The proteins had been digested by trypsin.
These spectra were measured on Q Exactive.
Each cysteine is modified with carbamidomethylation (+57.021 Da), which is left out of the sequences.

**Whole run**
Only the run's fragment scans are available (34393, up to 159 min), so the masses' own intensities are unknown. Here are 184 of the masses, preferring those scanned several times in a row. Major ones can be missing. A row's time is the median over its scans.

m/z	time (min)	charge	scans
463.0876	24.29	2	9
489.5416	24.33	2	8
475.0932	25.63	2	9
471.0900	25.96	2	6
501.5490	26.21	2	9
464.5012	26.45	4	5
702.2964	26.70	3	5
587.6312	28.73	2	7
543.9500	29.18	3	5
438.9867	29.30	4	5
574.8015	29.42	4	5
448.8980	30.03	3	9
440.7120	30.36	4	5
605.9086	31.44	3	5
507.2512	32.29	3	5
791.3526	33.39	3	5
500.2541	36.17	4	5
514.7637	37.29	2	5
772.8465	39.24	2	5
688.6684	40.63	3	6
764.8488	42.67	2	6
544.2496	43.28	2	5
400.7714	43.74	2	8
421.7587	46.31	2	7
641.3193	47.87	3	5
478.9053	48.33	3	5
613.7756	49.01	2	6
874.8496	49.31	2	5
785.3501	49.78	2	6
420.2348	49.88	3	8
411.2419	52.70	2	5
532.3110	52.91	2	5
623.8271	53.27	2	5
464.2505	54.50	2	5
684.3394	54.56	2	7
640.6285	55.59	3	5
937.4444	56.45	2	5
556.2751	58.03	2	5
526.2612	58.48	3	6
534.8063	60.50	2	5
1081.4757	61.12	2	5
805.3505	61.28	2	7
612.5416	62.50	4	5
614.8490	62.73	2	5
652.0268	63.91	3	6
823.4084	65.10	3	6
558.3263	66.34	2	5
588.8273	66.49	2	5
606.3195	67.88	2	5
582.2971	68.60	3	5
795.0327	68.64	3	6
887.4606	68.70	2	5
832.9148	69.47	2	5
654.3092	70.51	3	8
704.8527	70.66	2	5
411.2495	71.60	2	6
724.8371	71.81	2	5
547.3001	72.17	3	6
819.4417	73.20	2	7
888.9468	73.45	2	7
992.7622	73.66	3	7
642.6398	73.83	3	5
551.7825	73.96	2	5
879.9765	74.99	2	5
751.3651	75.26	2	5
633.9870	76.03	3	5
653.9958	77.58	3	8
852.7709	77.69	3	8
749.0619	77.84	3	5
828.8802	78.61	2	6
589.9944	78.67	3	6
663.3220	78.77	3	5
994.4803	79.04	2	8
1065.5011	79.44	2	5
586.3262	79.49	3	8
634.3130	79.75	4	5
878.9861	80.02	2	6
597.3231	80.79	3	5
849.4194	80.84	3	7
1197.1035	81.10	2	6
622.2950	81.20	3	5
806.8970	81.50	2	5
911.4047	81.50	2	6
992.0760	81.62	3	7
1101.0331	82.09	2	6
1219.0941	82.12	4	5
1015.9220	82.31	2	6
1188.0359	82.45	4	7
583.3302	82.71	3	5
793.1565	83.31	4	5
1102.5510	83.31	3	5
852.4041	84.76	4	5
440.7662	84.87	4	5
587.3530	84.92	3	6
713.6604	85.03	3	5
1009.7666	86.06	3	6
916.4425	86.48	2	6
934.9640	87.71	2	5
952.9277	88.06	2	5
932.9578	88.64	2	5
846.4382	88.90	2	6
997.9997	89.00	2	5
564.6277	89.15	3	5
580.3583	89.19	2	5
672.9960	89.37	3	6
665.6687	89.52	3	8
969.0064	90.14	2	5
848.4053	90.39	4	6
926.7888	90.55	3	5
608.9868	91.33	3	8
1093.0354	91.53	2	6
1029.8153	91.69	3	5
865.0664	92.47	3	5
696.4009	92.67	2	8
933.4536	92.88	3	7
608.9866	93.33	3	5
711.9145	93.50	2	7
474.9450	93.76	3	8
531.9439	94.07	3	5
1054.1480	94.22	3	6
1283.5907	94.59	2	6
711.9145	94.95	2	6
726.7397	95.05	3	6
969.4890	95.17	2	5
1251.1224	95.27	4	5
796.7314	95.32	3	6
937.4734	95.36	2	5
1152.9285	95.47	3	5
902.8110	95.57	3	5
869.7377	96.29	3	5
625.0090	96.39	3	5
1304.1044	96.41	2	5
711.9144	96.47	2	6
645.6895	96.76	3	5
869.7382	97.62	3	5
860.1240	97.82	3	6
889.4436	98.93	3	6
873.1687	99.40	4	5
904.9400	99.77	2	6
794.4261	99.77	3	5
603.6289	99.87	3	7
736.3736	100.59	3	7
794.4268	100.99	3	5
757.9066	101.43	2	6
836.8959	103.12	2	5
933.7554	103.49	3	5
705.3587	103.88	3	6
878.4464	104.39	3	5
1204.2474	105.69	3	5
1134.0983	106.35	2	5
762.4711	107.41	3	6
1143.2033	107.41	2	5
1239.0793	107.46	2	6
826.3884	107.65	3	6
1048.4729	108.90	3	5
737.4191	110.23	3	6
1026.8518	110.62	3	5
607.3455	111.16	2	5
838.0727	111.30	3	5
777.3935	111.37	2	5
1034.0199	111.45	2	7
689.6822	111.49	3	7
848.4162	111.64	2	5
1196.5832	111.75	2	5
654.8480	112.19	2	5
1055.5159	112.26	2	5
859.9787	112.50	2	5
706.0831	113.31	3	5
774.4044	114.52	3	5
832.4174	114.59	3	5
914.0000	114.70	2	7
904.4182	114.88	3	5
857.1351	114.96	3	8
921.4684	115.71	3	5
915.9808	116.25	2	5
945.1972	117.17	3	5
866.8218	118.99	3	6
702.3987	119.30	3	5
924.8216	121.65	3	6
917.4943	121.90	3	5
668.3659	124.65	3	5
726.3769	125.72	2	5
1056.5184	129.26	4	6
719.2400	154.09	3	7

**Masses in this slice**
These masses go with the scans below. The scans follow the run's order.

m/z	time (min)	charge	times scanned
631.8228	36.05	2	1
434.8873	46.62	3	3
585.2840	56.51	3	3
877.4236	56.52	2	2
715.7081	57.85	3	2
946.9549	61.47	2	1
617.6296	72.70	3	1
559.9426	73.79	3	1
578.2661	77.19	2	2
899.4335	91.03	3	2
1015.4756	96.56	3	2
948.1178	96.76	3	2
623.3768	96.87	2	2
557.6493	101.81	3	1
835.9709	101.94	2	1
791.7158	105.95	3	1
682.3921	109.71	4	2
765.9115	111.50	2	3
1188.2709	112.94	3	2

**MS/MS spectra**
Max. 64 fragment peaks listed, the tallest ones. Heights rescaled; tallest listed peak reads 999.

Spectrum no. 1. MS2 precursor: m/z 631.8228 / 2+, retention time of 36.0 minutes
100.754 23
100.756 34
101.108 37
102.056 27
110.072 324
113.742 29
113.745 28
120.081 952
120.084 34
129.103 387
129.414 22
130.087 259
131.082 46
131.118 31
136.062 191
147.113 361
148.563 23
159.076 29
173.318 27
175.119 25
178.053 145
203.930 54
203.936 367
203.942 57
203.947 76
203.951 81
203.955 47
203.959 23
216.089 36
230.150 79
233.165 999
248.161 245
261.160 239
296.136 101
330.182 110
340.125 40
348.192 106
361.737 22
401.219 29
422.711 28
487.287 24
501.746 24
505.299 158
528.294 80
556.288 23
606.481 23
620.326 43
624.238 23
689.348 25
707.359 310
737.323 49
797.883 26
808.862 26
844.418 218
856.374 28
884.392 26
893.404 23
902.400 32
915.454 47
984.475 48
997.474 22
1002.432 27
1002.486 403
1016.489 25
Candidate: FISAHSDGSLTK
P(correct): 0.99
Assigned peaks: 101.108: immonium K | 110.072: immonium H | 120.081: immonium F | 129.103: y1-H2O | 130.087: y1-NH3 | 131.082: int SA-CO | 147.113: y1 | 159.076: int SA | 230.150: y2-H2O | 233.165: a2 | 248.161: y2 | 261.160: b2 | 296.136: int SAH | 330.182: b3-H2O | 340.125: int HSD | 348.192: b3 | 401.219: b4-H2O | 422.711: y8 2+ | 487.287: y5-H2O | 501.746: y10 2+ | 505.299: y5 | 528.294: a5 | 556.288: b5 | 620.326: y6 | 689.348: y7-H2O | 707.359: y7 | 844.418: y8 | 884.392: b9-H2O | 902.400: b9 | 915.454: y9 | 984.475: y10-H2O | 997.474: b10-H2O | 1002.486: y10

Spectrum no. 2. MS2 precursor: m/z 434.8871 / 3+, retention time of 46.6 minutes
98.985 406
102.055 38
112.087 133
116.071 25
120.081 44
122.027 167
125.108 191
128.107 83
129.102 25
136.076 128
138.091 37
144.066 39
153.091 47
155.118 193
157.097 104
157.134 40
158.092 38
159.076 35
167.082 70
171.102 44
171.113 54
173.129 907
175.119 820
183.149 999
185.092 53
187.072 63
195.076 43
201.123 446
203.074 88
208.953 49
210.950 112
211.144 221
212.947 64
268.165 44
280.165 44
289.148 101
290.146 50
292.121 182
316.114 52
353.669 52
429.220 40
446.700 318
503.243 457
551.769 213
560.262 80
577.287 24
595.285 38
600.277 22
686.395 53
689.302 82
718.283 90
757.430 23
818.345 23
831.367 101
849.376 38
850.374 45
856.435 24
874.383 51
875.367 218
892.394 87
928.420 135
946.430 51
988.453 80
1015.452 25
Candidate: LSPSPGCKVSDR
P(correct): 0.60
Assigned peaks: 112.087: immonium R-NH3 | 158.092: y1-NH3 | 173.129: a2 | 175.119: y1 | 201.123: b2 | 280.165: b3-H2O | 290.146: y2 | 503.243: y9 2+ | 551.769: y10 2+ | 595.285: y11 2+ | 988.453: y9-NH3

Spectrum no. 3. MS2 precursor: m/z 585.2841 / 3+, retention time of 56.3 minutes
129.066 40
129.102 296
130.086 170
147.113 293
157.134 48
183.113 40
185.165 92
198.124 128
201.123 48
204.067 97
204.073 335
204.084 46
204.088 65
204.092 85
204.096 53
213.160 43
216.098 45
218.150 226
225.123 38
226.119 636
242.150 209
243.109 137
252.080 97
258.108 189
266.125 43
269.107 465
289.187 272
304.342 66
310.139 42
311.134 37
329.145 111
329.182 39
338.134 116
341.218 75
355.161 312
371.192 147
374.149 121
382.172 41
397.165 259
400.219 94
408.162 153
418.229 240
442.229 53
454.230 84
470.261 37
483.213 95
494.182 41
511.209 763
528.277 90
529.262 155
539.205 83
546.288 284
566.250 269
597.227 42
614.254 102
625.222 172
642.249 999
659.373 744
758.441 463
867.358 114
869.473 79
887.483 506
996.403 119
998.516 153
Candidate: MHQNMPQEVLQEAAK
P(correct): 0.99
Assigned peaks: 129.102: y1-H2O | 130.086: y1-NH3 | 147.113: y1 | 185.165: int VL-CO | 198.124: int PQ-CO | 201.123: y2-NH3 | 213.160: int VL | 218.150: y2 | 226.119: int PQ | 242.150: int LQ | 243.109: int QN | 258.108: int QE | 266.125: int HQ | 269.107: b2 | 289.187: y3 | 311.134: int QEA-H2O | 329.145: int QEA | 341.218: int VLQ | 355.161: int PQE | 371.192: int LQE | 374.149: int QNM | 397.165: b3 | 400.219: y4-H2O | 418.229: y4 | 442.229: int LQEA | 454.230: int PQEV | 470.261: int QEVL | 483.213: a4 | 494.182: b4-NH3 | 511.209: b4 | 528.277: y5-H2O | 529.262: y5-NH3 | 546.288: y5 | 614.254: a5 | 625.222: b5-NH3 | 642.249: b5 | 659.373: y6 | 758.441: y7 | 867.358: b7 | 869.473: y8-H2O | 887.483: y8 | 996.403: b8 | 998.516: y9-NH3

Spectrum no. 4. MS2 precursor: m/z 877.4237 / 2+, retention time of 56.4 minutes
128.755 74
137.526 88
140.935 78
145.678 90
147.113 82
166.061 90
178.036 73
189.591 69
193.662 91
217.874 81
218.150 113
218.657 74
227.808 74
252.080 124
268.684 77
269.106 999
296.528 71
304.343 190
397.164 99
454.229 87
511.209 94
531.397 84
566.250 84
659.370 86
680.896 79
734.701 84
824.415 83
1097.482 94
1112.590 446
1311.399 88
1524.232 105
The same neutral mass as scan 3, in a different charge state and at about the same time. Recurring here: scan 3's b2, b3, b4, y1, y2 and y6.
Candidate: MHQNMPQEVLQEAAK
P(correct): 0.99
Assigned peaks: 147.113: y1 | 218.150: y2 | 269.106: b2 | 397.164: b3 | 454.229: int PQEV | 511.209: b4 | 659.370: y6 | 1112.590: y10

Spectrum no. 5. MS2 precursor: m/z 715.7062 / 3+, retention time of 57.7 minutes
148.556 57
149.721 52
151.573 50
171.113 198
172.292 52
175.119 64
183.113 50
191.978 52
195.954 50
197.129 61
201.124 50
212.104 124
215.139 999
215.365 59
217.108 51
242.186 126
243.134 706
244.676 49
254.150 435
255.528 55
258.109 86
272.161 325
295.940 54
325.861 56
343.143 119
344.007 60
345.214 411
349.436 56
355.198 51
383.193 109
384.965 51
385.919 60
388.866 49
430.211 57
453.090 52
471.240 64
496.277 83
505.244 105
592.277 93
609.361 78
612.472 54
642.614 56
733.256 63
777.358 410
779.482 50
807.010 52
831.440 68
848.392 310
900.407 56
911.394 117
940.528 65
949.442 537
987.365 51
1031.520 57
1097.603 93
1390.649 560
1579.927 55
Candidate: LEGTLLKPNMVTAGQSCPTK
P(correct): 0.90
Assigned peaks: 183.113: int VT-H2O | 201.124: int VT | 212.104: int PN | 215.139: a2 | 242.186: int LK | 243.134: b2 | 272.161: a3 | 343.143: int PNM | 345.214: y3 | 383.193: b4-H2O | 471.240: int KPNM | 496.277: b5-H2O | 505.244: y4 | 592.277: y5 | 609.361: b6-H2O | 777.358: y7 | 848.392: y8 | 949.442: y9 | 1097.603: b10 | 1390.649: y13

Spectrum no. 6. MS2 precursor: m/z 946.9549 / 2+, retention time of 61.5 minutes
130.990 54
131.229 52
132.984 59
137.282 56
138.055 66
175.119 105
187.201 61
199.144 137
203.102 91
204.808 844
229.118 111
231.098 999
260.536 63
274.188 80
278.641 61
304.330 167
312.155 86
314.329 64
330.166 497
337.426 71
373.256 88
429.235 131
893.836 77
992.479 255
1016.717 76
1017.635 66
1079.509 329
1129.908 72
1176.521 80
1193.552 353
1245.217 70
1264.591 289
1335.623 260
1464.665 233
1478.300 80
Candidate: TEVVEAANSGGNFEDVVR
P(correct): 0.99
Assigned peaks: 175.119: y1 | 199.144: int VV | 203.102: a2 | 229.118: int EV | 231.098: b2 | 274.188: y2 | 312.155: b3-H2O | 330.166: b3 | 373.256: y3 | 429.235: b4 | 992.479: y9 | 1079.509: y10 | 1176.521: y11-NH3 | 1193.552: y11 | 1264.591: y12 | 1335.623: y13 | 1464.665: y14

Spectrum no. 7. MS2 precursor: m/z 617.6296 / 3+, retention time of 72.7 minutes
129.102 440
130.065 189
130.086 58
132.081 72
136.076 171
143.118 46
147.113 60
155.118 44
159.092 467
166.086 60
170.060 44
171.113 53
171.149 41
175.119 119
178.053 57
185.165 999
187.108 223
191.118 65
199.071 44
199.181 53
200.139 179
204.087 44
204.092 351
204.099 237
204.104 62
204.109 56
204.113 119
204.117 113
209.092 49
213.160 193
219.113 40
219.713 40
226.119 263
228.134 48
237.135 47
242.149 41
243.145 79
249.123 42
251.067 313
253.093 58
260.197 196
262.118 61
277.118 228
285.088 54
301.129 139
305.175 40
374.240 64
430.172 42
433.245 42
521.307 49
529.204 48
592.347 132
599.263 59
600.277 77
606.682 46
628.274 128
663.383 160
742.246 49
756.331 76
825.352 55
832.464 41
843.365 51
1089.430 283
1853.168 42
Candidate: FEDHVQSMDVAAFNKI
P(correct): 0.99
Assigned peaks: 249.123: a2 | 260.197: y2 | 277.118: b2 | 374.240: y3 | 521.307: y4 | 529.204: b4 | 592.347: y5 | 600.277: a5 | 628.274: b5 | 663.383: y6 | 756.331: b6 | 825.352: b7-H2O | 843.365: b7 | 1089.430: b9

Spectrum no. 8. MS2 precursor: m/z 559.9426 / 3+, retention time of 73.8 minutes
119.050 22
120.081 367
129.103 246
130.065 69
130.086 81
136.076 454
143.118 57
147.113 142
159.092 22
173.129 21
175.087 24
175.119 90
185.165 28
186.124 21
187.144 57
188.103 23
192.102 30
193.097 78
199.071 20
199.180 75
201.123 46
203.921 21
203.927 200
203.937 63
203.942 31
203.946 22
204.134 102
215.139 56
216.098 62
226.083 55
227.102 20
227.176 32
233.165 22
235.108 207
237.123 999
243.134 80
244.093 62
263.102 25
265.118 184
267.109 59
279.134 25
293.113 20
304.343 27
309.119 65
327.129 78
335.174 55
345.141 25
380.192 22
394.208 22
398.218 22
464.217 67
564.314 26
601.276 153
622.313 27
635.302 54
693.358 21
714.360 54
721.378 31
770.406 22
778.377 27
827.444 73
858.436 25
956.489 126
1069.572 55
Candidate: TYENTLELIHEMGK
P(correct): 0.99
Assigned peaks: 129.103: y1-H2O | 130.086: y1-NH3 | 136.076: immonium Y | 147.113: y1 | 186.124: y2-H2O | 187.144: int TL-CO | 188.103: int NT-CO | 199.180: int LI-CO | 204.134: y2 | 215.139: int TL | 216.098: int NT | 226.083: int EN-H2O | 227.176: int LI | 237.123: a2 | 243.134: int LE | 244.093: int EN | 265.118: b2 | 267.109: int HE | 293.113: int YE | 327.129: int ENT-H2O | 335.174: y3 | 345.141: int ENT | 380.192: int IHE | 464.217: y4 | 601.276: y5 | 714.360: y6 | 827.444: y7 | 956.489: y8 | 1069.572: y9

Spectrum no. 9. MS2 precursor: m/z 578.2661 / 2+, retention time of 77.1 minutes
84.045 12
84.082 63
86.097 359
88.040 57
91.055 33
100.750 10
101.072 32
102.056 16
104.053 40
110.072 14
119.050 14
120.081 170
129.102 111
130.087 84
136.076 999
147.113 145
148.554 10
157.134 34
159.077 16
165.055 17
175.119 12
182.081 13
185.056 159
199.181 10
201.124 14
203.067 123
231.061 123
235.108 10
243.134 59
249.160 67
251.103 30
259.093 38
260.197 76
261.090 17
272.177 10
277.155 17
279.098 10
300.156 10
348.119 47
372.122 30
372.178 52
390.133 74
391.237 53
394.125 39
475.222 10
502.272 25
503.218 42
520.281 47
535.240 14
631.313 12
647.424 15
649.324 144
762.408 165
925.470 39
Candidate: DDYLEEMIK
P(correct): 0.99
Assigned peaks: 84.045: immonium E-H2O | 84.082: immonium K-NH3 | 86.097: immonium L/I | 88.040: a1 | 102.056: immonium E | 104.053: immonium M | 129.102: y1-H2O | 130.087: y1-NH3 | 136.076: immonium Y | 147.113: y1 | 203.067: a2 | 231.061: b2 | 243.134: int LE | 249.160: int YL-CO | 251.103: int DY-CO | 259.093: int EE | 260.197: y2 | 261.090: int EM | 277.155: int YL | 279.098: int DY | 372.122: int EEM-H2O | 372.178: int LEE | 390.133: int EEM | 391.237: y3 | 394.125: b3 | 502.272: y4-H2O | 503.218: int LEEM | 520.281: y4 | 535.240: int YLEE | 631.313: y5-H2O | 649.324: y5 | 762.408: y6 | 925.470: y7

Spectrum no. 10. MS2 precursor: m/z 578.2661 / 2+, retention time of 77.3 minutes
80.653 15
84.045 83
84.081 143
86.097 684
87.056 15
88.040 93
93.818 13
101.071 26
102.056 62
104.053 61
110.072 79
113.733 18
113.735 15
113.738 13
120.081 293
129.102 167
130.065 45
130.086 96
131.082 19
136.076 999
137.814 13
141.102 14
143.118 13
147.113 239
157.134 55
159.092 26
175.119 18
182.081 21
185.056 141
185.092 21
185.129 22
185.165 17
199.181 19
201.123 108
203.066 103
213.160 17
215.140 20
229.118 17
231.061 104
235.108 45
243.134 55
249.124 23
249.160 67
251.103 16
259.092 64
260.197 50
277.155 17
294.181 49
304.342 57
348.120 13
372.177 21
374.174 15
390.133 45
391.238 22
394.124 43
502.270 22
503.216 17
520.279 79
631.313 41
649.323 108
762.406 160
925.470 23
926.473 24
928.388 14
Same precursor as scan 9 and at about the same time. Shared peaks include that scan's b3, y1, y2, y3, y4, y5, y6 and y7.
Candidate: DDYLEEMIK
P(correct): 0.99
Assigned peaks: 84.045: immonium E-H2O | 84.081: immonium K-NH3 | 86.097: immonium L/I | 88.040: a1 | 102.056: immonium E | 104.053: immonium M | 129.102: y1-H2O | 130.086: y1-NH3 | 136.076: immonium Y | 147.113: y1 | 203.066: a2 | 215.140: int LE-CO | 231.061: b2 | 243.134: int LE | 249.160: int YL-CO | 259.092: int EE | 260.197: y2 | 277.155: int YL | 372.177: int LEE | 374.174: int EMI | 390.133: int EEM | 391.238: y3 | 394.124: b3 | 502.270: y4-H2O | 503.216: int LEEM | 520.279: y4 | 631.313: y5-H2O | 649.323: y5 | 762.406: y6 | 925.470: y7 | 926.473: y7 iso1

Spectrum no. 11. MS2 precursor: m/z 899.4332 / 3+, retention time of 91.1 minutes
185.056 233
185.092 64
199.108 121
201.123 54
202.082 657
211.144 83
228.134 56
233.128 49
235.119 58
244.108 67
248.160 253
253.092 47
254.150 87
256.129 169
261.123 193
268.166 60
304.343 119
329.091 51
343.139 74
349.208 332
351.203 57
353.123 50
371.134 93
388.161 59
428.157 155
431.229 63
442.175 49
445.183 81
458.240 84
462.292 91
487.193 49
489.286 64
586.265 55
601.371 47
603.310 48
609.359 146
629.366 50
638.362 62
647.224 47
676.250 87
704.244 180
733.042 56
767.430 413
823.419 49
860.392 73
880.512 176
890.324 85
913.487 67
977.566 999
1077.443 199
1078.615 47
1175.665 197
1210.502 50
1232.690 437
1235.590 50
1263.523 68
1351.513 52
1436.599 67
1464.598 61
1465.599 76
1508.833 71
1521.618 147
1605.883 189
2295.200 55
Candidate: SNWGCSFDHPYIGPTPLGTFITTK
P(correct): 0.99
Assigned peaks: 185.056: b2-NH3 | 199.108: int PT | 202.082: b2 | 211.144: int PL | 233.128: int PY-CO | 235.119: int HP | 244.108: int WG | 248.160: y2 | 253.092: int DH | 256.129: int GPT | 261.123: int PY | 268.166: int IGP | 349.208: y3 | 371.134: b3-NH3 | 388.161: b3 | 428.157: b4-NH3 | 431.229: int PYIG | 445.183: b4 | 462.292: y4 | 487.193: int SFDH | 489.286: y9 2+ | 609.359: y5 | 629.366: int PLGTFI | 767.430: y7 | 880.512: y8 | 977.566: y9 | 1078.615: y10 | 1175.665: y11 | 1232.690: y12 | 1351.513: b11 | 1436.599: a12 | 1464.598: b12 | 1465.599: b12 iso1 | 1508.833: y14 | 1521.618: b13 | 1605.883: y15

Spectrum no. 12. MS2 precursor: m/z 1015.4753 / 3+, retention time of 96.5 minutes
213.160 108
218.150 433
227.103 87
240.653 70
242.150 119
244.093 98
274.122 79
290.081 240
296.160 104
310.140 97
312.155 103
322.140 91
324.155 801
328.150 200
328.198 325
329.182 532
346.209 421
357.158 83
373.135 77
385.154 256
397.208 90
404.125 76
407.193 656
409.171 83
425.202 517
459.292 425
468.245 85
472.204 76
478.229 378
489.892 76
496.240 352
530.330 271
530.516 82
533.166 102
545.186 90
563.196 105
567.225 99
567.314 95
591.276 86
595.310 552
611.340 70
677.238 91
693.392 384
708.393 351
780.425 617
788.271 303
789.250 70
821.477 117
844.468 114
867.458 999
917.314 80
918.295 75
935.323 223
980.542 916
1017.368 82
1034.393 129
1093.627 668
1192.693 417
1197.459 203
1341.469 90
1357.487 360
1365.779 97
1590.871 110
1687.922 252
Candidate: ECICNEEVYCPPETAVLLSSYALQAK
P(correct): 0.99
Assigned peaks: 213.160: int VL | 218.150: y2 | 227.103: int PE | 242.150: int LQ | 244.093: int NE | 274.122: int CI | 290.081: b2 | 310.140: int PET-H2O | 322.140: int SYA | 324.155: int PPE | 328.150: int PET | 328.198: y3-H2O | 329.182: y3-NH3 | 346.209: y3 | 373.135: int NEE | 385.154: b3-H2O | 404.125: int CNE | 409.171: int SSYA | 425.202: int PPET | 459.292: y4 | 472.204: int NEEV | 496.240: int PPETA | 530.330: y5 | 533.166: int CNEE | 545.186: b4-H2O | 563.196: b4 | 595.310: int PPETAV | 611.340: int PETAVL | 677.238: b5 | 693.392: y6 | 780.425: y7 | 788.271: b6-H2O | 789.250: b6-NH3 | 844.468: y16 2+ | 867.458: y8 | 917.314: b7-H2O | 918.295: b7-NH3 | 935.323: b7 | 980.542: y9 | 1017.368: b8-NH3 | 1034.393: b8 | 1093.627: y10 | 1192.693: y11 | 1197.459: b9 | 1357.487: b10 | 1590.871: y15 | 1687.922: y16

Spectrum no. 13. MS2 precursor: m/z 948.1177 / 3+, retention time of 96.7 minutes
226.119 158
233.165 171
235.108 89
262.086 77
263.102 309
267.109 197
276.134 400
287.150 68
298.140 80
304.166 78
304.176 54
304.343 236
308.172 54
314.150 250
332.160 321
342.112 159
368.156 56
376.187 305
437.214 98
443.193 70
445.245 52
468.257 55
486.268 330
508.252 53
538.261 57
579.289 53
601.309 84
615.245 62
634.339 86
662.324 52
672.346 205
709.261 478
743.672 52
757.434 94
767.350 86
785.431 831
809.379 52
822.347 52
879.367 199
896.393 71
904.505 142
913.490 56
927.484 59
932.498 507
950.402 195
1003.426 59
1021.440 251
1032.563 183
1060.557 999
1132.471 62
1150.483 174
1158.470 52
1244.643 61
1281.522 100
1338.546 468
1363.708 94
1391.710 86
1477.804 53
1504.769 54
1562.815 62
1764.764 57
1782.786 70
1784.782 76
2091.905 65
Candidate: FRAPEALFQPSFLGMEAAGIHETCY
P(correct): 0.99
Assigned peaks: 226.119: int QP | 235.108: int SF | 262.086: int TC | 267.109: int HE | 276.134: int FQ | 287.150: b2-NH3 | 298.140: int APE | 304.176: b2 | 308.172: int GIH | 314.150: int PSF-H2O | 332.160: int PSF | 342.112: y2 | 368.156: int HET | 437.214: int GIHE | 445.245: int PSFL | 486.268: int LFQP | 601.309: b5 | 672.346: b6 | 709.261: y5 | 757.434: a7 | 785.431: b7 | 822.347: y6 | 879.367: y7 | 904.505: a8 | 932.498: b8 | 950.402: y8 | 1003.426: y9-H2O | 1021.440: y9 | 1032.563: a9 | 1060.557: b9 | 1132.471: y10-H2O | 1150.483: y10 | 1244.643: b11 | 1281.522: y11 | 1338.546: y12 | 1363.708: a12 | 1391.710: b12 | 1764.764: y16-H2O | 1782.786: y16

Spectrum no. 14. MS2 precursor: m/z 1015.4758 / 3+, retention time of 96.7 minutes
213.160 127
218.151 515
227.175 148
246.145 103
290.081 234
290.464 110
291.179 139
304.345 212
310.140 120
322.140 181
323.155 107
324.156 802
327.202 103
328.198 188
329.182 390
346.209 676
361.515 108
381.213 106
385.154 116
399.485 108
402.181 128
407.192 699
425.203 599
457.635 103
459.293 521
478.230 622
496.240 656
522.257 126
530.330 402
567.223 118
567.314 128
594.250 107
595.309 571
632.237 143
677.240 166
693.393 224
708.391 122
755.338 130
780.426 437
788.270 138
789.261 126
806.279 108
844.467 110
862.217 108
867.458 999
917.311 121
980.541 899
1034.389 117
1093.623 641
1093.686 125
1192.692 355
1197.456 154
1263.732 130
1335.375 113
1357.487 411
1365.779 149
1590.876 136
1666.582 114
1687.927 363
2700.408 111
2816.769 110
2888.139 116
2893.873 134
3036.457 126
Same precursor as scan 12 and at about the same time. The peaks in common include that scan's y7, y8, y9, y10, y11, y15, y16 and y16 2+.
Candidate: ECICNEEVYCPPETAVLLSSYALQAK
P(correct): 0.99
Assigned peaks: 213.160: int VL | 218.151: y2 | 227.175: int LL | 290.081: b2 | 322.140: int SYA | 324.156: int PPE | 328.198: y3-H2O | 329.182: y3-NH3 | 346.209: y3 | 385.154: b3-H2O | 425.203: int PPET | 459.293: y4 | 496.240: int PPETA | 530.330: y5 | 595.309: int PPETAV | 677.240: b5 | 693.393: y6 | 780.426: y7 | 788.270: b6-H2O | 789.261: b6-NH3 | 806.279: b6 | 844.467: y16 2+ | 867.458: y8 | 917.311: b7-H2O | 980.541: y9 | 1034.389: b8 | 1093.623: y10 | 1192.692: y11 | 1197.456: b9 | 1263.732: y12 | 1357.487: b10 | 1590.876: y15 | 1687.927: y16

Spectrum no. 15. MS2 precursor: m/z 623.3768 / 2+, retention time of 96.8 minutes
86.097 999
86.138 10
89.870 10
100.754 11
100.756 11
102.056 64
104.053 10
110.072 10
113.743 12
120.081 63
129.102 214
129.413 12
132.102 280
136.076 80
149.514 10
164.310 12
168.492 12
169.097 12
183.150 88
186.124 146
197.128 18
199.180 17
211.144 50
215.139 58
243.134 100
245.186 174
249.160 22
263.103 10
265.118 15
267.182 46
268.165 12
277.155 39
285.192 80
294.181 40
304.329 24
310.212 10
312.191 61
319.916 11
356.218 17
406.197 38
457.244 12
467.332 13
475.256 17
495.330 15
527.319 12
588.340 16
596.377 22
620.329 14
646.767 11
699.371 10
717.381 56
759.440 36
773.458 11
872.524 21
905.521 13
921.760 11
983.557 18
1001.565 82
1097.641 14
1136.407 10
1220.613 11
Candidate: GKVPLTYLELL
P(correct): 0.99
Assigned peaks: 86.097: immonium L/I | 102.056: immonium E | 132.102: y1 | 136.076: immonium Y | 169.097: b2-NH3 | 183.150: int PL-CO | 186.124: b2 | 197.128: int VP | 211.144: int PL | 215.139: int LT | 243.134: int LE | 245.186: y2 | 249.160: int YL-CO | 265.118: int TY | 267.182: b3-H2O | 268.165: b3-NH3 | 277.155: int YL | 285.192: b3 | 294.181: int PLT-H2O | 310.212: int VPL | 312.191: int PLT | 356.218: y3-H2O | 406.197: int YLE | 467.332: a5 | 475.256: int PLTY | 495.330: b5 | 588.340: int PLTYL | 596.377: b6 | 717.381: int PLTYLE | 759.440: b7 | 872.524: b8 | 983.557: b9-H2O | 1001.565: b9

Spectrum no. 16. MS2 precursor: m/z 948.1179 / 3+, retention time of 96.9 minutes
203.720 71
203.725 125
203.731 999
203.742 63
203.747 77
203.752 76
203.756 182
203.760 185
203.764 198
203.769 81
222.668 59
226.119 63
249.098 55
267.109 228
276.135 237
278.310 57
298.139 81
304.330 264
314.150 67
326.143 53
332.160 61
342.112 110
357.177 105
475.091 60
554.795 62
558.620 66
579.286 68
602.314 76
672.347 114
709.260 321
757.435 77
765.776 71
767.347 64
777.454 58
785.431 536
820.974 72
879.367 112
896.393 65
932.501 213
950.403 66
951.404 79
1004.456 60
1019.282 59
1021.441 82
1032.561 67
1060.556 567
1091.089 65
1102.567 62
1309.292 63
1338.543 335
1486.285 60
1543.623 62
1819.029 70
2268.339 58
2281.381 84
Same precursor as scan 13 and at about the same time. Shared peaks include scan 13's b8, b9, y2, y5, y7, y8, y9 and y12.
Candidate: FRAPEALFQPSFLGMEAAGIHETCY
P(correct): 0.90
Assigned peaks: 298.139: int APE | 314.150: int PSF-H2O | 332.160: int PSF | 342.112: y2 | 672.347: b6 | 709.260: y5 | 757.435: a7 | 785.431: b7 | 879.367: y7 | 932.501: b8 | 950.403: y8 | 951.404: y8 iso1 | 1021.441: y9 | 1032.561: a9 | 1060.556: b9 | 1338.543: y12

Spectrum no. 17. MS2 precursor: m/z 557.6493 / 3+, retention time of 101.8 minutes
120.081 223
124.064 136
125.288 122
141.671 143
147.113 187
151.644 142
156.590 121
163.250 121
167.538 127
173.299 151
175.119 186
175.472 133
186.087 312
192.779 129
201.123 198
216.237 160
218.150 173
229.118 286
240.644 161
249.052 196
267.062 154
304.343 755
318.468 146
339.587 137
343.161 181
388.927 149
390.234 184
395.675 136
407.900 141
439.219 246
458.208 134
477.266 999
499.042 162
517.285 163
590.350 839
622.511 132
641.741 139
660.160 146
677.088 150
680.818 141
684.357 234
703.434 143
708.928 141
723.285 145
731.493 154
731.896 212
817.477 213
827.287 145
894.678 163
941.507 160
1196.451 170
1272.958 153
Candidate: VNEIVEVANIISTAAK
P(correct): 0.98
Assigned peaks: 147.113: y1 | 201.123: y2-NH3 | 218.150: y2 | 343.161: b3 | 390.234: y4 | 439.219: b4-NH3 | 477.266: y5 | 590.350: y6 | 684.357: b6 | 703.434: y7 | 817.477: y8

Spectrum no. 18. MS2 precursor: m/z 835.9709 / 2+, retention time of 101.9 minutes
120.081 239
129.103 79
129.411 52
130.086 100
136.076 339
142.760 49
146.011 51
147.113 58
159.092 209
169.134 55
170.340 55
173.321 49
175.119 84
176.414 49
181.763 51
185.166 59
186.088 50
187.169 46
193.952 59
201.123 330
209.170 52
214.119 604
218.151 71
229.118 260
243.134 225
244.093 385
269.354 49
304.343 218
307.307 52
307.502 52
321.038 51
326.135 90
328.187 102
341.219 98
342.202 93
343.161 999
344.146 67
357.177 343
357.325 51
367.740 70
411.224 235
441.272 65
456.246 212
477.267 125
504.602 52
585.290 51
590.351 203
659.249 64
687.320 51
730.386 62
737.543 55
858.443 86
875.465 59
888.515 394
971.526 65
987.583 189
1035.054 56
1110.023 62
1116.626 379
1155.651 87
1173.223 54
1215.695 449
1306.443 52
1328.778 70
The same neutral mass as scan 17, in a different charge state and at about the same time. The peaks in common include scan 17's b3, y1, y2, y5 and y6.
Candidate: VNEIVEVANIISTAAK
P(correct): 0.99
Assigned peaks: 129.103: y1-H2O | 130.086: y1-NH3 | 147.113: y1 | 186.088: int AN | 201.123: y2-NH3 | 214.119: b2 | 218.151: y2 | 229.118: int VE | 243.134: int EI | 244.093: int NE | 326.135: b3-NH3 | 328.187: int VEV | 341.219: int NII | 342.202: int EIV | 343.161: b3 | 357.177: int NEI | 441.272: int IVEV | 456.246: b4 | 477.267: y5 | 590.351: y6 | 888.515: y9 | 987.583: y10 | 1116.626: y11 | 1215.695: y12 | 1328.778: y13

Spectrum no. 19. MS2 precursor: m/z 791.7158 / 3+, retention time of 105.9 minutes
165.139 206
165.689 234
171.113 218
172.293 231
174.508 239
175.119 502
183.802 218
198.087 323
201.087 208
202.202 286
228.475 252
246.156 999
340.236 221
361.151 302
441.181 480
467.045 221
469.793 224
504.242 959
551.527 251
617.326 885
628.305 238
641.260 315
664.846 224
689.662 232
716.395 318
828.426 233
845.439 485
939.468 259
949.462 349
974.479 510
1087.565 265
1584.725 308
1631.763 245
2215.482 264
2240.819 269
Candidate: NTYPGLPPMDAELEEVLEEAR
P(correct): 0.90
Assigned peaks: 171.113: int GL | 175.119: y1 | 198.087: b2-H2O | 201.087: int AE | 246.156: y2 | 361.151: b3-H2O | 441.181: int PPMD | 504.242: y4 | 617.326: y5 | 628.305: b6-H2O | 641.260: int PPMDAE | 716.395: y6 | 845.439: y7 | 949.462: y17 2+ | 974.479: y8 | 1087.565: y9

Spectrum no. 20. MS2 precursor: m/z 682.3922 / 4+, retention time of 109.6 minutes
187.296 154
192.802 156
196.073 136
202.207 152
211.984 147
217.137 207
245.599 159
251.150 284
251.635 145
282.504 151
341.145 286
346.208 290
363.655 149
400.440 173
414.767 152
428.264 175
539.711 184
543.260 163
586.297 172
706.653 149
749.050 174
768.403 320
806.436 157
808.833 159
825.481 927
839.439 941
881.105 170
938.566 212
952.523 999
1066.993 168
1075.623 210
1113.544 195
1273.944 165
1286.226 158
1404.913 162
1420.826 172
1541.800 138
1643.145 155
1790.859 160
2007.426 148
Candidate: KWLPAGDALLQMITIHLPSPVVAQK
P(correct): 0.90
Assigned peaks: 251.150: int IH | 341.145: int PAGD | 346.208: y3 | 428.264: b3 | 768.403: b7 | 825.481: y8 | 839.439: b8 | 938.566: y9 | 952.523: b9 | 1075.623: y10

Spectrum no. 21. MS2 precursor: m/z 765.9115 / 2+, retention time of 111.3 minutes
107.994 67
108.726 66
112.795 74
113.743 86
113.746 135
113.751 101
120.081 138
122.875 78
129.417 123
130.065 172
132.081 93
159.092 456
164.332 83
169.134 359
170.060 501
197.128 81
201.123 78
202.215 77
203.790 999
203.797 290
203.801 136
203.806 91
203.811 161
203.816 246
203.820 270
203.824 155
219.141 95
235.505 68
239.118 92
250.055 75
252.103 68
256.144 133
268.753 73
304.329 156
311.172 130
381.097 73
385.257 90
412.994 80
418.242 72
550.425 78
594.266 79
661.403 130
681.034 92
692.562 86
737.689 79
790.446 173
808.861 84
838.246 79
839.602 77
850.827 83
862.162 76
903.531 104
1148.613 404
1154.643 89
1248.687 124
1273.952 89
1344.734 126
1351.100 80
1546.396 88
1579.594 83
Candidate: WPVNMLEYILPR
P(correct): 0.99
Assigned peaks: 159.092: immonium W | 256.144: a2 | 385.257: y3 | 661.403: y5 | 790.446: y6 | 903.531: y7 | 1148.613: y9 | 1344.734: y11

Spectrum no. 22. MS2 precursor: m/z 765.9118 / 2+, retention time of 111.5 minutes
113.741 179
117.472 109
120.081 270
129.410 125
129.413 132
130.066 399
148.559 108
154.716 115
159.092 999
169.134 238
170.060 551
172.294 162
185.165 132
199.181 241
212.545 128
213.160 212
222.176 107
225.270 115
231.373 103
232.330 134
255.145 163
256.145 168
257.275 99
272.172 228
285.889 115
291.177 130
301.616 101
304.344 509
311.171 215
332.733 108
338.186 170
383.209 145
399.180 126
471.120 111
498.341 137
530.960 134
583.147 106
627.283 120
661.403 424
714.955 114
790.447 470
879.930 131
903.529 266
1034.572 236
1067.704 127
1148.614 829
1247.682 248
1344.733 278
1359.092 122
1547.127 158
Same precursor as scan 21 and at about the same time. Recurring here: that scan's y5, y6, y7, y9 and y11.
Candidate: WPVNMLEYILPR
P(correct): 0.99
Assigned peaks: 159.092: immonium W | 255.145: y2-NH3 | 256.145: a2 | 272.172: y2 | 311.171: int PVN | 383.209: b3 | 498.341: y4 | 661.403: y5 | 790.447: y6 | 903.529: y7 | 1034.572: y8 | 1148.614: y9 | 1247.682: y10 | 1344.733: y11

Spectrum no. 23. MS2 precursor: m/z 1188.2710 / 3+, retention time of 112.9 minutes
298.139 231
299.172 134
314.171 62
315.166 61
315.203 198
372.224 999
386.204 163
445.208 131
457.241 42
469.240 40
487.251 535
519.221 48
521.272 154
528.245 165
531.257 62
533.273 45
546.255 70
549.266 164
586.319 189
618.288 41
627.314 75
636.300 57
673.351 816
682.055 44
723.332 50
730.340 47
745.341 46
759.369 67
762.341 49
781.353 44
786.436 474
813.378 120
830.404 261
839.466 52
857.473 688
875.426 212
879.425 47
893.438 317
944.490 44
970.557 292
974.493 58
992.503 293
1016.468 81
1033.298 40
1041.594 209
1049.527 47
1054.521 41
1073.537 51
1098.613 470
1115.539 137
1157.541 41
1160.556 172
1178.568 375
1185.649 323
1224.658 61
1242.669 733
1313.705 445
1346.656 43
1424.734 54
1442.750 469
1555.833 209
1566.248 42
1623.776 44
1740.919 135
Candidate: AYGSGLSSGIVGEPAEFTVNALEAGSGALALSVDGPAK
P(correct): 0.99
Assigned peaks: 298.139: int EPA | 299.172: int NAL | 314.171: int ALE | 315.166: int TVN | 315.203: y3 | 372.224: y4 | 386.204: int TVNA | 445.208: int PAEF | 469.240: y5-H2O | 487.251: y5 | 521.272: a6 | 531.257: b6-H2O | 546.255: int PAEFT | 549.266: b6 | 586.319: y6 | 618.288: b7-H2O | 636.300: b7 | 673.351: y7 | 723.332: b8 | 762.341: b9-H2O | 786.436: y8 | 839.466: y9-H2O | 857.473: y9 | 875.426: b10-H2O | 893.438: b10 | 970.557: y10 | 974.493: b11-H2O | 992.503: b11 | 1041.594: y11 | 1049.527: b12 | 1098.613: y12 | 1160.556: b13-H2O | 1178.568: b13 | 1185.649: y13 | 1224.658: y14-H2O | 1242.669: y14 | 1313.705: y15 | 1346.656: b15 | 1424.734: y16-H2O | 1442.750: y16 | 1555.833: y17 | 1740.919: y19

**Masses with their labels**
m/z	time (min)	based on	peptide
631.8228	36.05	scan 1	FISAHSDGSLTK
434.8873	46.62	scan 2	LSPSPGCKVSDR (uncertain)
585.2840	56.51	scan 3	MHQNMPQEVLQEAAK
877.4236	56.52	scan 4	MHQNMPQEVLQEAAK
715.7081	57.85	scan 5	LEGTLLKPNMVTAGQSCPTK
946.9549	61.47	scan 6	TEVVEAANSGGNFEDVVR
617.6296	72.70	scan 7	FEDHVQSMDVAAFNKI
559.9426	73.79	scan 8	TYENTLELIHEMGK
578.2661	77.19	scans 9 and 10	DDYLEEMIK
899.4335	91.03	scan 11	SNWGCSFDHPYIGPTPLGTFITTK
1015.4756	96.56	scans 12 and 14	ECICNEEVYCPPETAVLLSSYALQAK
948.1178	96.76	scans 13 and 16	FRAPEALFQPSFLGMEAAGIHETCY
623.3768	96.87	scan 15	GKVPLTYLELL
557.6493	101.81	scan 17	VNEIVEVANIISTAAK
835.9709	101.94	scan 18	VNEIVEVANIISTAAK
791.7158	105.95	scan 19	NTYPGLPPMDAELEEVLEEAR
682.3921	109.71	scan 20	KWLPAGDALLQMITIHLPSPVVAQK
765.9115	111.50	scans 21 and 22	WPVNMLEYILPR
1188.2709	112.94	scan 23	AYGSGLSSGIVGEPAEFTVNALEAGSGALALSVDGPAK